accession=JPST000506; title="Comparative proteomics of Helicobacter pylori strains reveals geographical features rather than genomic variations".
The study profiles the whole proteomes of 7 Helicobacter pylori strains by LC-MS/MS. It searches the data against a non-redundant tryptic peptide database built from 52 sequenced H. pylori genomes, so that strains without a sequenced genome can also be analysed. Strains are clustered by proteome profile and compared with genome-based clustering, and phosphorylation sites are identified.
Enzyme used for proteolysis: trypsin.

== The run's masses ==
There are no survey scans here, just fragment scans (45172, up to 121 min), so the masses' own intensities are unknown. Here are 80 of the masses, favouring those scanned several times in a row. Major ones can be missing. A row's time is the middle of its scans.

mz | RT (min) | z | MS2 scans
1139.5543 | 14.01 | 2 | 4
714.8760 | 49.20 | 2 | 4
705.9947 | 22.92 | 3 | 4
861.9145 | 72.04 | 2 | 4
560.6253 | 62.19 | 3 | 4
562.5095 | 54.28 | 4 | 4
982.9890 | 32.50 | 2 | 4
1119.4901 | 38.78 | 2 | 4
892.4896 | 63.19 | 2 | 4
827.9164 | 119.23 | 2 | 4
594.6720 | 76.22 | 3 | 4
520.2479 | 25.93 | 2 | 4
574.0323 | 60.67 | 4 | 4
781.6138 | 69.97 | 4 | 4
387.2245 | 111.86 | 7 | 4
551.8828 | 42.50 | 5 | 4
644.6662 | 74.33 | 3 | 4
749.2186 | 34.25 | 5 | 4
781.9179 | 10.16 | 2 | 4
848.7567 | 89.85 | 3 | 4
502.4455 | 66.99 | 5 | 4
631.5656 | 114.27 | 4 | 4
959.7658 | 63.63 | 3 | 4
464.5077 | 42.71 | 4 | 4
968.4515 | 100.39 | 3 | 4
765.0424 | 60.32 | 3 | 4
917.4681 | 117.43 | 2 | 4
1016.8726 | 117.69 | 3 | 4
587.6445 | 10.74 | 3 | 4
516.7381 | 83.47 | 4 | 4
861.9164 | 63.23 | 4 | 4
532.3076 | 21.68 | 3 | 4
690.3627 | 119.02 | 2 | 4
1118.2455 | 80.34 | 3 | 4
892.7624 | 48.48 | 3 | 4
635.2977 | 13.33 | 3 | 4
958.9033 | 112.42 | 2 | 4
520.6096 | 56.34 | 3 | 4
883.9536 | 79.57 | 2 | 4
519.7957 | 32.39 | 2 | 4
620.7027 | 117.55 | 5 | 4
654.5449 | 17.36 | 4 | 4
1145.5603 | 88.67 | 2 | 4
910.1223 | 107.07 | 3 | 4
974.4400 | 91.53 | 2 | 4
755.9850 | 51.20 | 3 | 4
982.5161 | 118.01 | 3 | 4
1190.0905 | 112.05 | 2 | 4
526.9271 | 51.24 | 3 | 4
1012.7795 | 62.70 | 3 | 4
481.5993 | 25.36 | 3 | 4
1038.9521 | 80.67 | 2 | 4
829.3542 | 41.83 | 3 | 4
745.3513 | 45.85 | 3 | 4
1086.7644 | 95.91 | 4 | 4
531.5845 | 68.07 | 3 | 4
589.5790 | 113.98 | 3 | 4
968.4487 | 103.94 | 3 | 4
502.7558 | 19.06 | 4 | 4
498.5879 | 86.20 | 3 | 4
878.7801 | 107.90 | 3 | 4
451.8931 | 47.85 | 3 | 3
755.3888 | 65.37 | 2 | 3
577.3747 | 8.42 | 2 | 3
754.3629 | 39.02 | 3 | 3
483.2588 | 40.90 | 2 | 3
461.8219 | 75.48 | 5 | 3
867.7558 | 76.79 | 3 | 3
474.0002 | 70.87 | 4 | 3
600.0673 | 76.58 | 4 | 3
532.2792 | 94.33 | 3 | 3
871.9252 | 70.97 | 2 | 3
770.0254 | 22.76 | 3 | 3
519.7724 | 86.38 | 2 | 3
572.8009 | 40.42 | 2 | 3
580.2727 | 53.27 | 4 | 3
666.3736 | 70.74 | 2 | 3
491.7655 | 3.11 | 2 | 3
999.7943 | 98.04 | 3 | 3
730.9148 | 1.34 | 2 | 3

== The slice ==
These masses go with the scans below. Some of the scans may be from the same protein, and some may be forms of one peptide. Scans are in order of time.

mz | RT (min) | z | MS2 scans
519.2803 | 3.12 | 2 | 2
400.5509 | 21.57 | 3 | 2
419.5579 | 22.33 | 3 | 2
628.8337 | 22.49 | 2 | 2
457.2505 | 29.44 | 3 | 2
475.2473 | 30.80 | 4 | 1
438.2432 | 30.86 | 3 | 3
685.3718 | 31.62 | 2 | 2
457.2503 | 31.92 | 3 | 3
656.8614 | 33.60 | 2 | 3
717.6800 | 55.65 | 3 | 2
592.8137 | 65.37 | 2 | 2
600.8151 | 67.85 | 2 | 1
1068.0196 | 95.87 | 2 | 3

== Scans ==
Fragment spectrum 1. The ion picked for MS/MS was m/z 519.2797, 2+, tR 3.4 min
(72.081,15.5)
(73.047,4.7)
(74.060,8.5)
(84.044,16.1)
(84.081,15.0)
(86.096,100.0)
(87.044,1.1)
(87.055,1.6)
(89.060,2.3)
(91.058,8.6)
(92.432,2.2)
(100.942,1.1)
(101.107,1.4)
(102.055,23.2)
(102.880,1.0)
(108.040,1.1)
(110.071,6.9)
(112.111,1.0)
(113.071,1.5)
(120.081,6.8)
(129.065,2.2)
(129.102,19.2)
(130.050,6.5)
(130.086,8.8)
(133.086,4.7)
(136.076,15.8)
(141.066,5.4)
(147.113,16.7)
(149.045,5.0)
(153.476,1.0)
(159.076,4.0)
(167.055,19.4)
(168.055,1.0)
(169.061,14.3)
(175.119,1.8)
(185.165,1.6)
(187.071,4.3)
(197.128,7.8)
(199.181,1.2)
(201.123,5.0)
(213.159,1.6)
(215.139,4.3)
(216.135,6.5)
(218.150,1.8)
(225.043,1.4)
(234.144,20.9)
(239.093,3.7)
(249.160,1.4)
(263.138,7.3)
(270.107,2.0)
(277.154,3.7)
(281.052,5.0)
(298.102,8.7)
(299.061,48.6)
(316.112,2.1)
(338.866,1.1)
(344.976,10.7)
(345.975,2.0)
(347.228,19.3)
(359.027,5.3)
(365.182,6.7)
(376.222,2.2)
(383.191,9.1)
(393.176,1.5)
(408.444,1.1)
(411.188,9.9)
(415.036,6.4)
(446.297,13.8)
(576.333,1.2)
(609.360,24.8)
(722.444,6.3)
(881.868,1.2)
Peptide call: EGEIYVLSK, probability 0.99
From: Elongation factor Tu (tuf, P56003)
Peak labels:
y(1) 147.11
y(2) 234.14
y(3) 347.23
y(4) 446.30
y(5) 609.36
y(6) 722.44
b(2) 187.07
b(3) 316.11
y(1)-18 129.10
y(1)-17 130.09
y(2)-18 216.14
y(4)-17^2 215.14
b(2)-18 169.06
b(3)-18 298.10
b(4)-18 411.19
a(1) 102.06
a(2) 159.08
int(VL-28) 185.17
int(LS) 201.12
int(VL) 213.16
int(IY-28) 249.16
int(YV) 263.14
int(IY) 277.15
int(IYV) 376.22
Imm-V 72.08
Imm-E-18 84.04
Imm-K-17 84.08
Imm-L/I 86.10
Imm-K 101.11
Imm-Y 136.08

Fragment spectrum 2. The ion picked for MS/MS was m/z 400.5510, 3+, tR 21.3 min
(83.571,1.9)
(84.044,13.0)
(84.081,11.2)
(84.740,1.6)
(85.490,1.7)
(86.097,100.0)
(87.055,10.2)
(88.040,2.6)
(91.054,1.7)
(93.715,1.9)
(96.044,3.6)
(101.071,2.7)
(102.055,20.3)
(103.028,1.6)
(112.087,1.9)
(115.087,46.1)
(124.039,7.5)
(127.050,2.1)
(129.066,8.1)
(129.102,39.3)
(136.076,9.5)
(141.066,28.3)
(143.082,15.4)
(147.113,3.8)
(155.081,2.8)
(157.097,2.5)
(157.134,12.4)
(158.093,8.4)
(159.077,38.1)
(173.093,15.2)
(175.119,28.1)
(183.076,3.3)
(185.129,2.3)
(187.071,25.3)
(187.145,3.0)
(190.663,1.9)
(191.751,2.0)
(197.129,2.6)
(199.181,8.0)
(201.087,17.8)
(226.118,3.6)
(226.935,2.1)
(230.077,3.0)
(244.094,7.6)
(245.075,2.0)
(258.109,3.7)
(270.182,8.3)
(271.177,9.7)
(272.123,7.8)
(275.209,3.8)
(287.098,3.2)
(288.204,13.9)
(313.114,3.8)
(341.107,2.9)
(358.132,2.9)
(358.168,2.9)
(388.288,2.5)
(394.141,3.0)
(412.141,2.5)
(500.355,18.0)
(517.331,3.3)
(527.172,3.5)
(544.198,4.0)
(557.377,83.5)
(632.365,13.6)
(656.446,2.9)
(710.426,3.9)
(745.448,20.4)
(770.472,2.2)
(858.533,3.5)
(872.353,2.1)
Peptide call: GEAGDNVGVLLR, probability 0.99
From: Elongation factor Tu (tuf, P56003)
Peak labels:
y(1) 175.12
y(2) 288.20
y(4) 500.36
y(5) 557.38
y(6) 656.45
b(2) 187.07
b(3) 258.11
b(6) 544.20
y(1)-17 158.09
y(2)-17 271.18
b(6)-17 527.17
a(2) 159.08
int(AG-28) 101.07
int(AG) 129.07
int(VG-28) 129.10
int(VG) 157.10
int(EA-28) 173.09
int(EA-18) 183.08
int(EA) 201.09
int(DN) 230.08
int(AGD) 244.09
int(GVL) 270.18
int(GDN) 287.10
Imm-E-18 84.04
Imm-L/I 86.10
Imm-N 87.06
Imm-D 88.04
Imm-E 102.06
Imm-R-17 112.09

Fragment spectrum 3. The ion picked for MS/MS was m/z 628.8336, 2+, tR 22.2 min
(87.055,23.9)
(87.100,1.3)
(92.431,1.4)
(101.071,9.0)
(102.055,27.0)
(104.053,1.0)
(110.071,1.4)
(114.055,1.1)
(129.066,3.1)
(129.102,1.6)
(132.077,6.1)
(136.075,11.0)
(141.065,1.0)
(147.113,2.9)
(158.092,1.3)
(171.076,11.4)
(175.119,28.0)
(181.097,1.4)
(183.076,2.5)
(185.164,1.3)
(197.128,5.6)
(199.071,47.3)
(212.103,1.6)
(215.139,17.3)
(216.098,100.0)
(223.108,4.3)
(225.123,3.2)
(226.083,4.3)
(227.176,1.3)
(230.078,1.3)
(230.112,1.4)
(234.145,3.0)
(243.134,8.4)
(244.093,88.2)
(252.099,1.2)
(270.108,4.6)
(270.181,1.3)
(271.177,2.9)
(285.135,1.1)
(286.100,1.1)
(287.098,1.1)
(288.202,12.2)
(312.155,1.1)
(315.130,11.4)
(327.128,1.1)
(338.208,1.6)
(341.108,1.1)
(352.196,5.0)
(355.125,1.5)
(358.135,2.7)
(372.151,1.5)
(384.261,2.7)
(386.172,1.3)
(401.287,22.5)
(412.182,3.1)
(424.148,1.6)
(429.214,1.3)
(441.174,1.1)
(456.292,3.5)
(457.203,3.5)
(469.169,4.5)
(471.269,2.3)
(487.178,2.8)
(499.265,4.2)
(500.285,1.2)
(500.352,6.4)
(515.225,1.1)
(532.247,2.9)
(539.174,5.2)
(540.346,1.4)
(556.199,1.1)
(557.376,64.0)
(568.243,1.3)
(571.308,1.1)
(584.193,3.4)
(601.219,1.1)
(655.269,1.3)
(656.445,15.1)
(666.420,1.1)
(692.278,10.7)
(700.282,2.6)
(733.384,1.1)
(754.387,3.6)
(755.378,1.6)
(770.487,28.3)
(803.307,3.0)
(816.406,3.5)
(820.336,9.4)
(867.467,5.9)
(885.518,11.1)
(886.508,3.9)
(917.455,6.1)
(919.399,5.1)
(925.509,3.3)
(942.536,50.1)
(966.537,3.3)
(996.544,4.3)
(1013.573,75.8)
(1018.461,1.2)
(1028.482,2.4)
Peptide call: [+57.0215]-GEAGDNVGVLLR, probability 0.40 or GE[+57.0215]AGDNVGVLLR, probability 0.30 or anything else, probability 0.30
Positional isomers that this scan does not fully resolve.
From: Elongation factor Tu (tuf, P56003), if the peptide is right
Peak labels under the best match:
y(1) 175.12
y(2) 288.20
y(3) 401.29
y(4) 500.35
y(5) 557.38
y(6) 656.45
y(7) 770.49
y(8) 885.52
y(9) 942.54
y(10) 1013.57
b(2) 244.09
b(3) 315.13
b(4) 372.15
b(5) 487.18
b(6) 601.22
y(1)-17 158.09
y(2)-17 271.18
y(3)-17 384.26
y(5)-17 540.35
y(9)-17 925.51
y(10)-17 996.54
b(2)-18 226.08
b(5)-18 469.17
b(6)-17 584.19
a(1) 87.06
a(2) 216.10
int(AG-28) 101.07
int(AG) 129.07
int(LL) 227.18
int(DN) 230.08
int(GVL) 270.18
int(GDN) 287.10
int(AGDN) 358.14
Imm-E 102.06

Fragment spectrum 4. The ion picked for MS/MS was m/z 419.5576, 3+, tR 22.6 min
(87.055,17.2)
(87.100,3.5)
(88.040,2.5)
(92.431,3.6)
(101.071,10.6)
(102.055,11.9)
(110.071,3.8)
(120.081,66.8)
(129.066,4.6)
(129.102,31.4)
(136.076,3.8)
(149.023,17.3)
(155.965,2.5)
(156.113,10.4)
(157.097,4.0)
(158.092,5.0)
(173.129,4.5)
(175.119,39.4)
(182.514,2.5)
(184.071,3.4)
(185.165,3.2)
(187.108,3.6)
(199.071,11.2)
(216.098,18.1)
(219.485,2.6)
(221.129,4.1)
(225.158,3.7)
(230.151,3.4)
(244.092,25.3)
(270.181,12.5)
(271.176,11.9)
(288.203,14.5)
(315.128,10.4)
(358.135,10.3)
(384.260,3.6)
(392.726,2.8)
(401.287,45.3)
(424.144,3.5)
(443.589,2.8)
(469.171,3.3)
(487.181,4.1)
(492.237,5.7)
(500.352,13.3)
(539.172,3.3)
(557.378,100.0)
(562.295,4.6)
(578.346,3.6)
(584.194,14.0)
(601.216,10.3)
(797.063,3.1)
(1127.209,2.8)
Relative to scan 2, the neutral mass is about 57.02 Da heavier. Shared peaks include scan 2's y(1), y(2), y(4) and y(5). Moved by the same mass: that scan's b(2) to 244.09, b(3) to 315.13, b(6) to 601.22.
Peptide call: [+57.0215]-GEAGDNVGVLLR, probability 0.65 or GE[+57.0215]AGDNVGVLLR, probability 0.10 or anything else, probability 0.25
Positional isomers that this scan does not fully resolve.
From: Elongation factor Tu (tuf, P56003), if the peptide is right
Peak labels under the best match:
y(1) 175.12
y(2) 288.20
y(3) 401.29
y(4) 500.35
y(5) 557.38
b(2) 244.09
b(3) 315.13
b(5) 487.18
b(6) 601.22
y(1)-17 158.09
y(2)-17 271.18
y(3)-17 384.26
b(5)-18 469.17
b(6)-17 584.19
a(1) 87.06
a(2) 216.10
int(AG-28) 101.07
int(AG) 129.07
int(VG-28) 129.10
int(VG) 157.10
int(GVL) 270.18
int(AGDN) 358.14
Imm-D 88.04
Imm-E 102.06

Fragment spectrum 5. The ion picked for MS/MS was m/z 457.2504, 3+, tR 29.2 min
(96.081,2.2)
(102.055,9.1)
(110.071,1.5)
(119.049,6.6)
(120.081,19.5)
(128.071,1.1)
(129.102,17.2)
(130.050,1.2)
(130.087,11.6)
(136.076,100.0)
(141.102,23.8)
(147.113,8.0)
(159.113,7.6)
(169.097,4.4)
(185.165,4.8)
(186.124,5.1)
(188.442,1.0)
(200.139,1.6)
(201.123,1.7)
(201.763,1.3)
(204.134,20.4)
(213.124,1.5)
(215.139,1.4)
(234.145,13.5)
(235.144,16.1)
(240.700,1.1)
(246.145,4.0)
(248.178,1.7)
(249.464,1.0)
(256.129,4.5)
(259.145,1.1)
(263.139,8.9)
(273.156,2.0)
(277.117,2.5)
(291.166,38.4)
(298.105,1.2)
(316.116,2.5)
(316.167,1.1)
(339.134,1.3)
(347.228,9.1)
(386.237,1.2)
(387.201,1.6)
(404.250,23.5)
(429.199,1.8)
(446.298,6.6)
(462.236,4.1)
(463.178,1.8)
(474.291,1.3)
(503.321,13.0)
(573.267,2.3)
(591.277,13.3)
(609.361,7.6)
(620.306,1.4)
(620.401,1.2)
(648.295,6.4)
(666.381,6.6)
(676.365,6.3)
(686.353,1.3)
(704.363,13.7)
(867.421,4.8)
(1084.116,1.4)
Peptide call: no confident match

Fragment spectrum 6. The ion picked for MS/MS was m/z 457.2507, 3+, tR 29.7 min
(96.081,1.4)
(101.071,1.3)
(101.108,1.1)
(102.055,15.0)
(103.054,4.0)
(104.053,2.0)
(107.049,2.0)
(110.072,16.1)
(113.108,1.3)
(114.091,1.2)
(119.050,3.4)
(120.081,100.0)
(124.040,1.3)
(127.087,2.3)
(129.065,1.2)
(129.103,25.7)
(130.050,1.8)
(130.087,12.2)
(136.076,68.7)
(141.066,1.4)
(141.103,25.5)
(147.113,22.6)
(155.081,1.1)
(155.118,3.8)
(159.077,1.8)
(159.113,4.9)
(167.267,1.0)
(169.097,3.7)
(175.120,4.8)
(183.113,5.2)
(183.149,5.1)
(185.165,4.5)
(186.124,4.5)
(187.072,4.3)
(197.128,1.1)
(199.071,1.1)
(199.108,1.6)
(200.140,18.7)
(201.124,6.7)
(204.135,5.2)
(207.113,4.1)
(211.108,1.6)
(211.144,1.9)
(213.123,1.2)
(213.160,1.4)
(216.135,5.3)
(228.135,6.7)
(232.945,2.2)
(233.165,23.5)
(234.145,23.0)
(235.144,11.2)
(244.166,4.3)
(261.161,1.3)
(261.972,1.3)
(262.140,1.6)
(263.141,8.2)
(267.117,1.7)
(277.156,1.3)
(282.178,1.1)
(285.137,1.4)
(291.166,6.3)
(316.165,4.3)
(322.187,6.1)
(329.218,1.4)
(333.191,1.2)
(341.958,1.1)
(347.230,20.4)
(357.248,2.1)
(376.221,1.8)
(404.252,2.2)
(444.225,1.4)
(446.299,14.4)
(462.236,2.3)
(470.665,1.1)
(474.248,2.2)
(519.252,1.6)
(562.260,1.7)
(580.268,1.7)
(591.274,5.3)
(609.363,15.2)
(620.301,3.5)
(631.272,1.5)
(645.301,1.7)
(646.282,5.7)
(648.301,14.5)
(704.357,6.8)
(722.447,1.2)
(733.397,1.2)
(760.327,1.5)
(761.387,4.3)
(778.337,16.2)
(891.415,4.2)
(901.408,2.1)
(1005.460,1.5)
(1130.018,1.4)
Relative to scan 1, this peptide measures about 332.19 Da heavier. Shared peaks include that scan's y(1), y(2), y(3), y(4), y(5) and y(6). Shifted by that mass: scan 1's b(3) to 648.30 (b(5) here).
Peptide call: [+57.0215]-KFEGEIYVLSK, probability 0.75 or K[+57.0215]FEGEIYVLSK, probability 0.15
Positional isomers that this scan does not fully resolve.
From: Elongation factor Tu (tuf, P56003)
Peak labels under the best match:
y(1) 147.11
y(2) 234.15
y(3) 347.23
y(4) 446.30
y(5) 609.36
y(6) 722.45
b(1) 186.12
b(2) 333.19
b(3) 462.24
b(5) 648.30
b(6) 761.39
y(1)-18 129.10
y(1)-17 130.09
y(2)-18 216.14
y(3)-18 329.22
b(2)-17 316.17
b(3)-18 444.23
b(5)-17 631.27
a(5) 620.30
int(EG-28) 159.08
int(LS-18) 183.11
int(VL-28) 185.17
int(EG) 187.07
int(LS) 201.12
int(VL) 213.16
int(YV-28) 235.14
int(YV) 263.14
int(IY) 277.16
int(IYV) 376.22
Imm-K 101.11
Imm-E 102.06
Imm-F 120.08
Imm-Y 136.08

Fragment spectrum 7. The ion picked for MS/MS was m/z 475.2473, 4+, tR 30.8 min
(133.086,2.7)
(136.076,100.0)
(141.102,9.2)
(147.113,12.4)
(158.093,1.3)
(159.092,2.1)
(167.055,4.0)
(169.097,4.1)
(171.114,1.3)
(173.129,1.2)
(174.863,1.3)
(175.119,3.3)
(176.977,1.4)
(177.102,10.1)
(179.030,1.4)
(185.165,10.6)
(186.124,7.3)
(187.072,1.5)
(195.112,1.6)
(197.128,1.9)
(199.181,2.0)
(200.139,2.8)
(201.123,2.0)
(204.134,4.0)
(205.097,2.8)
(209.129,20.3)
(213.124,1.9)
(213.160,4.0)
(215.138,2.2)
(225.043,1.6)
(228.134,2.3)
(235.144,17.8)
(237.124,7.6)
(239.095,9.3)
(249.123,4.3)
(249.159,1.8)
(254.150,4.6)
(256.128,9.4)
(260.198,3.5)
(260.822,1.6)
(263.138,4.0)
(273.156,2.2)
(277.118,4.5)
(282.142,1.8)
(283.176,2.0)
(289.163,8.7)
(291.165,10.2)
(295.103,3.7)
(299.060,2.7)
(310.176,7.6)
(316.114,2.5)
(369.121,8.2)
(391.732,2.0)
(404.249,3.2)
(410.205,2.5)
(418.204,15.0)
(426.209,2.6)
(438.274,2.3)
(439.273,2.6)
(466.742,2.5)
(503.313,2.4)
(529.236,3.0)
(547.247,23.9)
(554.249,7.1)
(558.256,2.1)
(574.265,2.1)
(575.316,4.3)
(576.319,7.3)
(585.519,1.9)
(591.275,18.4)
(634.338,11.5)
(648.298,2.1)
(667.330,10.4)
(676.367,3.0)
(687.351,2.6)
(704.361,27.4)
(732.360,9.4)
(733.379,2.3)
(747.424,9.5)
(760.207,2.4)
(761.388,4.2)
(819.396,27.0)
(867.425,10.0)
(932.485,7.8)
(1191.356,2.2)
Peptide call: KFEGEIYVLSK[+57.0215]EEGGR, probability 0.90
From: Elongation factor Tu (tuf, P56003)
Peak labels:
y(1) 175.12
y(3) 289.16
y(4) 418.20
y(5) 547.25
y(6) 732.36
y(7) 819.40
y(7)^2 410.21
y(8) 932.49
y(8)^2 466.74
b(5) 591.28
b(6) 704.36
b(7) 867.43
b(11)^2 676.37
y(1)-17 158.09
y(5)-18 529.24
int(LS-28) 173.13
int(VL-28) 185.17
int(EG) 187.07
int(LS) 201.12
int(VL) 213.16
int(YV-28) 235.14
int(FE-28) 249.12
int(YV) 263.14
int(SK[+57.0215]) 273.16
int(FE) 277.12
int(EGE) 316.11
Imm-Y 136.08

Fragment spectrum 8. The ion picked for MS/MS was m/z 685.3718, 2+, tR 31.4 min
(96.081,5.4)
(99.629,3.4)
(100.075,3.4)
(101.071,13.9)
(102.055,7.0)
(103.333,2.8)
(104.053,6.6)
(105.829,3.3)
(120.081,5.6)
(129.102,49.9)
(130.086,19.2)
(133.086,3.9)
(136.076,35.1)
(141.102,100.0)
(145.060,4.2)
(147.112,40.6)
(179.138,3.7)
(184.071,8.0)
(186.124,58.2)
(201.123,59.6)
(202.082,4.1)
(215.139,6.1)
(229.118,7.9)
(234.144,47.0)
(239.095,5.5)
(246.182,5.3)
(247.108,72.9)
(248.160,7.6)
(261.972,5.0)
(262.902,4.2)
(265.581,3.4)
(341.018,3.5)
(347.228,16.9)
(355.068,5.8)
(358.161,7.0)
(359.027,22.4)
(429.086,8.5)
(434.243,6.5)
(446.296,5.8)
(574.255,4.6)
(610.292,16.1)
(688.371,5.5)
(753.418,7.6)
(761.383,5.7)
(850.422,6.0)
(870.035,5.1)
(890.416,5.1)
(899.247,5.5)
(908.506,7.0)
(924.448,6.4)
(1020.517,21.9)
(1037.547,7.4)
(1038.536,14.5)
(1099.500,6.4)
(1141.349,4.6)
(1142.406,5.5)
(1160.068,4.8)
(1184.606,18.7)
Compared with scan 1, this peptide measures about 332.18 Da heavier. Shared peaks include that scan's y(1), y(2), y(3) and y(4).
Peptide call: K[+57.0215]FEGEIYVLSK, probability 0.60 or [+57.0215]-KFEGEIYVLSK, probability 0.30
Positional isomers that this scan does not fully resolve.
From: Elongation factor Tu (tuf, P56003)
Peak labels under the best match:
y(1) 147.11
y(2) 234.14
y(3) 347.23
y(4) 446.30
y(8) 908.51
y(9) 1037.55
y(10) 1184.61
b(6) 761.38
b(7) 924.45
y(1)-18 129.10
y(1)-17 130.09
y(9)-17 1020.52
a(3) 434.24
Imm-E 102.06
Imm-F 120.08
Imm-Y 136.08

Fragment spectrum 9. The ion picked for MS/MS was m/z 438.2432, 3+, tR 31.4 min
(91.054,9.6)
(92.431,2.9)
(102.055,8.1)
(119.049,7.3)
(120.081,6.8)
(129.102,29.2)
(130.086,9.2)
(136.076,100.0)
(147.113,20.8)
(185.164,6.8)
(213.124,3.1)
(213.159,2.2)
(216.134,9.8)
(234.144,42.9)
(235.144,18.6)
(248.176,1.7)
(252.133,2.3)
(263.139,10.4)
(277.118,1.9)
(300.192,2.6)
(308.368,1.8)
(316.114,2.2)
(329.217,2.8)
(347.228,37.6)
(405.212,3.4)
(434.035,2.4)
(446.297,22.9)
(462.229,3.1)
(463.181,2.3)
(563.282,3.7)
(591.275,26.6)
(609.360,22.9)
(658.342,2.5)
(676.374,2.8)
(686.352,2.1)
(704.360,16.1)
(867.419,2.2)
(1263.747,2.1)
Against scan 1, this peptide measures about 275.16 Da heavier. Recurring here: that scan's y(1), y(2), y(3), y(4) and y(5). Shifted by that mass: scan 1's b(2) to 462.23 (b(4) here), b(3) to 591.28 (b(5) here).
Peptide call: KFEGEIYVLSK, probability 0.99
From: Elongation factor Tu (tuf, P56003)
Peak labels:
y(1) 147.11
y(2) 234.14
y(3) 347.23
y(4) 446.30
y(5) 609.36
b(3) 405.21
b(4) 462.23
b(5) 591.28
b(6) 704.36
b(7) 867.42
y(1)-18 129.10
y(1)-17 130.09
y(2)-18 216.13
y(3)-18 329.22
b(6)-18 686.35
a(2) 248.18
a(5) 563.28
int(VL-28) 185.16
int(VL) 213.16
int(YV-28) 235.14
int(YV) 263.14
int(FE) 277.12
int(VLS) 300.19
int(EGE) 316.11
int(FEGE) 463.18
Imm-E 102.06
Imm-F 120.08
Imm-Y 136.08

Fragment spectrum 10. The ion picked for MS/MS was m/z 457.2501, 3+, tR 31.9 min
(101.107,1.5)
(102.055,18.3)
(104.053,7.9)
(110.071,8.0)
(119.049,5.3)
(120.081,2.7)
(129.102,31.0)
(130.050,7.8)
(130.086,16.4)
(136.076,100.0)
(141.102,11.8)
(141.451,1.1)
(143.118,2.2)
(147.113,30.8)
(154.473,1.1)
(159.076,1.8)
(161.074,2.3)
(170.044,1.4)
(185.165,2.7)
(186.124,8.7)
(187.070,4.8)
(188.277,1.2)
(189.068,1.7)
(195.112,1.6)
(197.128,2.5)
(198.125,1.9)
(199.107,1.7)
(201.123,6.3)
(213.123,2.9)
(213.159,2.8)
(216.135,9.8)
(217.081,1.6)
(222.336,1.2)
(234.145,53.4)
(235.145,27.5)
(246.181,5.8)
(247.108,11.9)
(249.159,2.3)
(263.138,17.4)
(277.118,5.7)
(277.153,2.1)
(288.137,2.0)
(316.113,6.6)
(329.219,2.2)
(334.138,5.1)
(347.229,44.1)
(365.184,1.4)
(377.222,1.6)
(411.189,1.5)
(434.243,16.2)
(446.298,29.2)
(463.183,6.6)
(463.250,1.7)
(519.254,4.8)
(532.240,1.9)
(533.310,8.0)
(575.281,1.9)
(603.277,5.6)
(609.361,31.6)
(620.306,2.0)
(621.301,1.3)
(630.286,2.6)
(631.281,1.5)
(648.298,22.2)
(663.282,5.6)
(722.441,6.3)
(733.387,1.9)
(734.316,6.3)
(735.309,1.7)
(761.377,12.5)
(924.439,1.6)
Relative to scan 9, the neutral mass is about 57.02 Da heavier. The peaks in common include scan 9's y(1), y(2), y(3), y(4) and y(5). Shifted by that mass: scan 9's b(4) to 519.25, b(5) to 648.30, b(6) to 761.38, b(7) to 924.44.
Peptide call: [+57.0215]-KFEGEIYVLSK, probability 0.65 or K[+57.0215]FEGEIYVLSK, probability 0.10 or anything else, probability 0.25
Positional isomers that this scan does not fully resolve.
From: Elongation factor Tu (tuf, P56003), if the peptide is right
Peak labels under the best match:
y(1) 147.11
y(2) 234.15
y(3) 347.23
y(4) 446.30
y(5) 609.36
y(6) 722.44
b(1) 186.12
b(4) 519.25
b(5) 648.30
b(6) 761.38
b(7) 924.44
y(1)-18 129.10
y(1)-17 130.09
y(2)-18 216.14
y(3)-18 329.22
b(5)-18 630.29
a(3) 434.24
a(5) 620.31
a(6) 733.39
int(EG-28) 159.08
int(VL-28) 185.17
int(EG) 187.07
int(LS) 201.12
int(VL) 213.16
int(YV-28) 235.15
int(IY-28) 249.16
int(YV) 263.14
int(FE) 277.12
int(IY) 277.15
int(EGE) 316.11
int(FEG) 334.14
int(FEGE) 463.18
Imm-K 101.11
Imm-E 102.06
Imm-F 120.08
Imm-Y 136.08

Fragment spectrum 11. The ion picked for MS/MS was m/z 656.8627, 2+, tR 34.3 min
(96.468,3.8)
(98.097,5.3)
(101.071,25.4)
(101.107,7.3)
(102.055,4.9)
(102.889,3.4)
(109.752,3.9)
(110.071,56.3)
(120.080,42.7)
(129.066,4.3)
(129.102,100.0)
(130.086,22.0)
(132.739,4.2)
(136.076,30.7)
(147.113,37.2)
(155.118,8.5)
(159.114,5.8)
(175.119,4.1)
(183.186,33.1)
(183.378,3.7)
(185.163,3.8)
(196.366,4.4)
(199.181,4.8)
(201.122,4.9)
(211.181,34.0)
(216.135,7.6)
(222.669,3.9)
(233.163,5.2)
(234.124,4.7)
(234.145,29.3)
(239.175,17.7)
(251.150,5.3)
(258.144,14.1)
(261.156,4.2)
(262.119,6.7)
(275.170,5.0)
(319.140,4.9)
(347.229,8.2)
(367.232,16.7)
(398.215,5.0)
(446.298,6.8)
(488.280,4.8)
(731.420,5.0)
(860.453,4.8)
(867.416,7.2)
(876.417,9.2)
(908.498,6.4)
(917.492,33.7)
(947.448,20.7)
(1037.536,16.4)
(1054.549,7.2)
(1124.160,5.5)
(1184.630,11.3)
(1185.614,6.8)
The same neutral mass as scan 9, at another charge, but 3 min later. The peaks in common include scan 9's b(7), y(1), y(2), y(3) and y(4).
Peptide call: KFEGEIYVLSK, probability 0.99
From: Elongation factor Tu (tuf, P56003)
Peak labels:
y(1) 147.11
y(2) 234.15
y(3) 347.23
y(4) 446.30
y(8) 908.50
y(9) 1037.54
y(10) 1184.63
b(7) 867.42
y(1)-18 129.10
y(1)-17 130.09
y(2)-18 216.14
a(1) 101.11
Imm-E 102.06
Imm-F 120.08
Imm-Y 136.08
Likely also present: FLHGEAIAIGMR (2+, m/z 657.85): y(1) 175.12, b(3) 398.22, y(7) 731.42, y(9) 917.49, y(10) 1054.55

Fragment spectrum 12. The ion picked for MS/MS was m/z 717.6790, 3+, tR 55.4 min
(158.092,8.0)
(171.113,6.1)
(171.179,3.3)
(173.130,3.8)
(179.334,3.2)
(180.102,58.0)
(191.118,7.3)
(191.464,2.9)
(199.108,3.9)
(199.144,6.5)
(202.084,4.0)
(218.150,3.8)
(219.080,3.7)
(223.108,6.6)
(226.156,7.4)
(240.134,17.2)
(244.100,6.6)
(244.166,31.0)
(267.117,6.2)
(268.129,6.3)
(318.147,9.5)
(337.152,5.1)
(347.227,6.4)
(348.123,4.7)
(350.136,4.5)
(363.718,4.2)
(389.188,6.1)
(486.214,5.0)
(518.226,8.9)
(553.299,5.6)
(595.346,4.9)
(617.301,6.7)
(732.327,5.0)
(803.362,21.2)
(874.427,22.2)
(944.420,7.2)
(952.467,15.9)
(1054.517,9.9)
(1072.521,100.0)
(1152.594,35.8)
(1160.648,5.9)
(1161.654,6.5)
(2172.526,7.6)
Peptide call: [+57.0215]-LM[+15.9949]AEVDAYIPTPERDTEK, probability 0.90
From: Elongation factor Tu (tuf, P56003)
Peak labels:
y(7) 874.43
y(9) 1072.52
b(1) 171.11
b(2) 318.15
b(3) 389.19
b(4) 518.23
b(5) 617.30
b(6) 732.33
b(7) 803.36
y(3)-18^2 180.10
y(9)-18 1054.52
b(5)-64 553.30
int(PT) 199.11
int(M[+15.9949]A) 219.08
int(M[+15.9949]AE) 348.12
int(DAY) 350.14

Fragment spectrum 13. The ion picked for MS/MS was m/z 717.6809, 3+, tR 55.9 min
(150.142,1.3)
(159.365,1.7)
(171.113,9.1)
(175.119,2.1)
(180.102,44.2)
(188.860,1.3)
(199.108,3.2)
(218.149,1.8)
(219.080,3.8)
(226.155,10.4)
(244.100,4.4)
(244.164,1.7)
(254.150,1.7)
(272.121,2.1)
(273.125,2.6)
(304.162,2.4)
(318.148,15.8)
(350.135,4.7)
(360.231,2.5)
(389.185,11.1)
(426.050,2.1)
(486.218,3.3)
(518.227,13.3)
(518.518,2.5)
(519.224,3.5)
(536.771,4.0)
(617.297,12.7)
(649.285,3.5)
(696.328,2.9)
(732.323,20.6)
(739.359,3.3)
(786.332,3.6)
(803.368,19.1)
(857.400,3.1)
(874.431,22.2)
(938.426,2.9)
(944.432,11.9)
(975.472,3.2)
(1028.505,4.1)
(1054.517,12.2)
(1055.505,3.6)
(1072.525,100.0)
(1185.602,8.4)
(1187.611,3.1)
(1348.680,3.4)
Same precursor as scan 12. Recurring here: that scan's b(2), b(3), b(4), b(5), b(6), b(7), y(7) and y(9).
Peptide call: [+57.0215]-LM[+15.9949]AEVDAYIPTPERDTEK, probability 0.90
From: Elongation factor Tu (tuf, P56003)
Peak labels:
y(7) 874.43
y(8) 975.47
y(9) 1072.53
y(9)^2 536.77
y(10) 1185.60
y(11) 1348.68
b(1) 171.11
b(2) 318.15
b(3) 389.19
b(4) 518.23
b(5) 617.30
b(6) 732.32
b(7) 803.37
y(3)-18^2 180.10
y(7)-17 857.40
y(9)-18 1054.52
y(9)-17 1055.51
b(2)-64 254.15
b(7)-64 739.36
int(PT) 199.11
int(M[+15.9949]A) 219.08
int(DAY) 350.14
int(PTPERD) 696.33

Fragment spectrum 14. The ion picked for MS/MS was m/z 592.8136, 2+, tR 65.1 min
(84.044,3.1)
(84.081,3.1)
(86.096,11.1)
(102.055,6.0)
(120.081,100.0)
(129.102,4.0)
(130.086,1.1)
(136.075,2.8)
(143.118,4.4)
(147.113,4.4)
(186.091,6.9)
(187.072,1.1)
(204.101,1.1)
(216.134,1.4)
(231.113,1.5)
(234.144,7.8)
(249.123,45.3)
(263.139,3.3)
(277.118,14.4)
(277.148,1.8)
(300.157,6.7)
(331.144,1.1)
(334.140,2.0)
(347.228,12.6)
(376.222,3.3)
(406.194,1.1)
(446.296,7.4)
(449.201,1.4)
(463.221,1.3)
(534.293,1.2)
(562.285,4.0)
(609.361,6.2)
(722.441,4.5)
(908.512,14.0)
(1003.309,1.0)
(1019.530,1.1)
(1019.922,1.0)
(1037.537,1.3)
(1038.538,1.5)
Relative to scan 9, this peptide measures about 128.10 Da lighter. Recurring here: scan 9's y(1), y(2), y(3), y(4) and y(5). Shifted by that mass: scan 9's b(3) to 277.12 (b(2) here), b(4) to 334.14 (b(3) here).
Peptide call: FEGEIYVLSK, probability 0.99
From: Elongation factor Tu (tuf, P56003)
Peak labels:
y(1) 147.11
y(2) 234.14
y(3) 347.23
y(4) 446.30
y(5) 609.36
y(6) 722.44
y(8) 908.51
b(2) 277.12
b(3) 334.14
y(1)-18 129.10
y(1)-17 130.09
y(2)-18 216.13
y(9)-18 1019.53
a(2) 249.12
int(EG) 187.07
int(YV) 263.14
int(GEI) 300.16
int(IYV) 376.22
int(EIY) 406.19
int(GEIY) 463.22
Imm-E-18 84.04
Imm-K-17 84.08
Imm-L/I 86.10
Imm-E 102.06
Imm-F 120.08
Imm-Y 136.08

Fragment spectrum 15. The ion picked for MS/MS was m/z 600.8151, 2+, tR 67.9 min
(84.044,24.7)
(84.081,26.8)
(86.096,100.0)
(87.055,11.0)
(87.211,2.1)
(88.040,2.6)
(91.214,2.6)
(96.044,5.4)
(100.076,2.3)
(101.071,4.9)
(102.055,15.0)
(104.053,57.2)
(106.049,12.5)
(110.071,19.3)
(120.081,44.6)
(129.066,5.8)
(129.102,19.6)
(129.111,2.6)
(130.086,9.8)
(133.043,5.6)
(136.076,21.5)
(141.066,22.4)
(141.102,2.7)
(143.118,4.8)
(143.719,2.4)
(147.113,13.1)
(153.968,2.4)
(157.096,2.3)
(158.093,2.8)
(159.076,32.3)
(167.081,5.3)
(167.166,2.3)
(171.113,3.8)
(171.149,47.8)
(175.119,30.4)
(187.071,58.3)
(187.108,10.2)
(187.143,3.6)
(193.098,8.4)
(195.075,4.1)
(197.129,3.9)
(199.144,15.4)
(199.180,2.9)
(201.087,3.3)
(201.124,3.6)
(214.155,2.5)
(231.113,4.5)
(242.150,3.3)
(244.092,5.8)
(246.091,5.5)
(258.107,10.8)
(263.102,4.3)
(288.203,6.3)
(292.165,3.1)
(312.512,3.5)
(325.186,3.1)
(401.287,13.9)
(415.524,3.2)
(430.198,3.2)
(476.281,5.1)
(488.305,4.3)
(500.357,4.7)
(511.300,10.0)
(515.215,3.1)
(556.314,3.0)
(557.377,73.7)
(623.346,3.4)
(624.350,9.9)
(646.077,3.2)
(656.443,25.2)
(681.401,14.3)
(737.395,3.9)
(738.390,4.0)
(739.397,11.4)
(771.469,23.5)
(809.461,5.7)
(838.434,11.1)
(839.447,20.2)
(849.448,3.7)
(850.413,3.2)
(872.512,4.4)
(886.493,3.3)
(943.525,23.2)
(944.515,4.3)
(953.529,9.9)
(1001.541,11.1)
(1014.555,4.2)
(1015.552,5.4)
Against scan 2, this peptide measures about 0.98 Da heavier. The peaks in common include scan 2's b(2), b(3), y(1), y(2), y(4), y(5) and y(6).
Peptide call: GEAGDN[+0.9840]VGVLLR, probability 0.99
From: Elongation factor Tu (tuf, P56003)
Peak labels:
y(1) 175.12
y(2) 288.20
y(3) 401.29
y(4) 500.36
y(5) 557.38
y(6) 656.44
y(7) 771.47
y(8) 886.49
y(9) 943.53
y(10) 1014.56
b(2) 187.07
b(3) 258.11
y(1)-17 158.09
a(2) 159.08
int(AGD) 244.09
Imm-E-18 84.04
Imm-L/I 86.10
Imm-D 88.04
Imm-E 102.06

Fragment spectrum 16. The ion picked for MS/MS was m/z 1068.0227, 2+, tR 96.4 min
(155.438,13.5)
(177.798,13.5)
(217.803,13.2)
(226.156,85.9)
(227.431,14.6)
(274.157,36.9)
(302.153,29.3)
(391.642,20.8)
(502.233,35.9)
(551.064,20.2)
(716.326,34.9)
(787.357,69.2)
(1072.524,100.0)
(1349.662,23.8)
Peptide call: [+57.0215]-LMAEVDAYIPTPERDTEK, probability 0.40 or anything else, probability 0.60
From: Elongation factor Tu (tuf, P56003), if the peptide is right
Peak labels:
y(9) 1072.52
b(2) 302.15
b(4) 502.23
b(6) 716.33
b(7) 787.36
a(2) 274.16

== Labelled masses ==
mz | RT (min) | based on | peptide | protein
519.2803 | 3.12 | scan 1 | EGEIYVLSK | tuf
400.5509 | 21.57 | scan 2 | GEAGDNVGVLLR | tuf
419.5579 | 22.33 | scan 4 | [+57.0215]-GEAGDNVGVLLR (uncertain) | tuf, if the peptide is right
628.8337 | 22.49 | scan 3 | [+57.0215]-GEAGDNVGVLLR (only a guess) | tuf, if the peptide is right
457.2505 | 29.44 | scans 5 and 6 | [+57.0215]-KFEGEIYVLSK (site uncertain) | tuf
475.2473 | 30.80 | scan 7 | KFEGEIYVLSK[+57.0215]EEGGR | tuf
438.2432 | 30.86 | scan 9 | KFEGEIYVLSK | tuf
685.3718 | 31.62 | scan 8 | K[+57.0215]FEGEIYVLSK (site uncertain) | tuf
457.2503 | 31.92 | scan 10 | [+57.0215]-KFEGEIYVLSK (uncertain) | tuf, if the peptide is right
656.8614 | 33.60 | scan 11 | KFEGEIYVLSK | tuf
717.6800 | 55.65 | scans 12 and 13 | [+57.0215]-LM[+15.9949]AEVDAYIPTPERDTEK | tuf
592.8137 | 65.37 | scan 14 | FEGEIYVLSK | tuf
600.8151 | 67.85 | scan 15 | GEAGDN[+0.9840]VGVLLR | tuf
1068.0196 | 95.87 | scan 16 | [+57.0215]-LMAEVDAYIPTPERDTEK (only a guess) | tuf, if the peptide is right

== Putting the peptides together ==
- Scans 1, 2, 6, 7, 8, 9, 11, 12, 13, 14 and 15: 6 peptides of Elongation factor Tu (tuf, P56003). These scans cover residues 197-214, 274-285 and 309-324 of its 399 residues. Scans 3, 4, 10 and 16 may belong here too.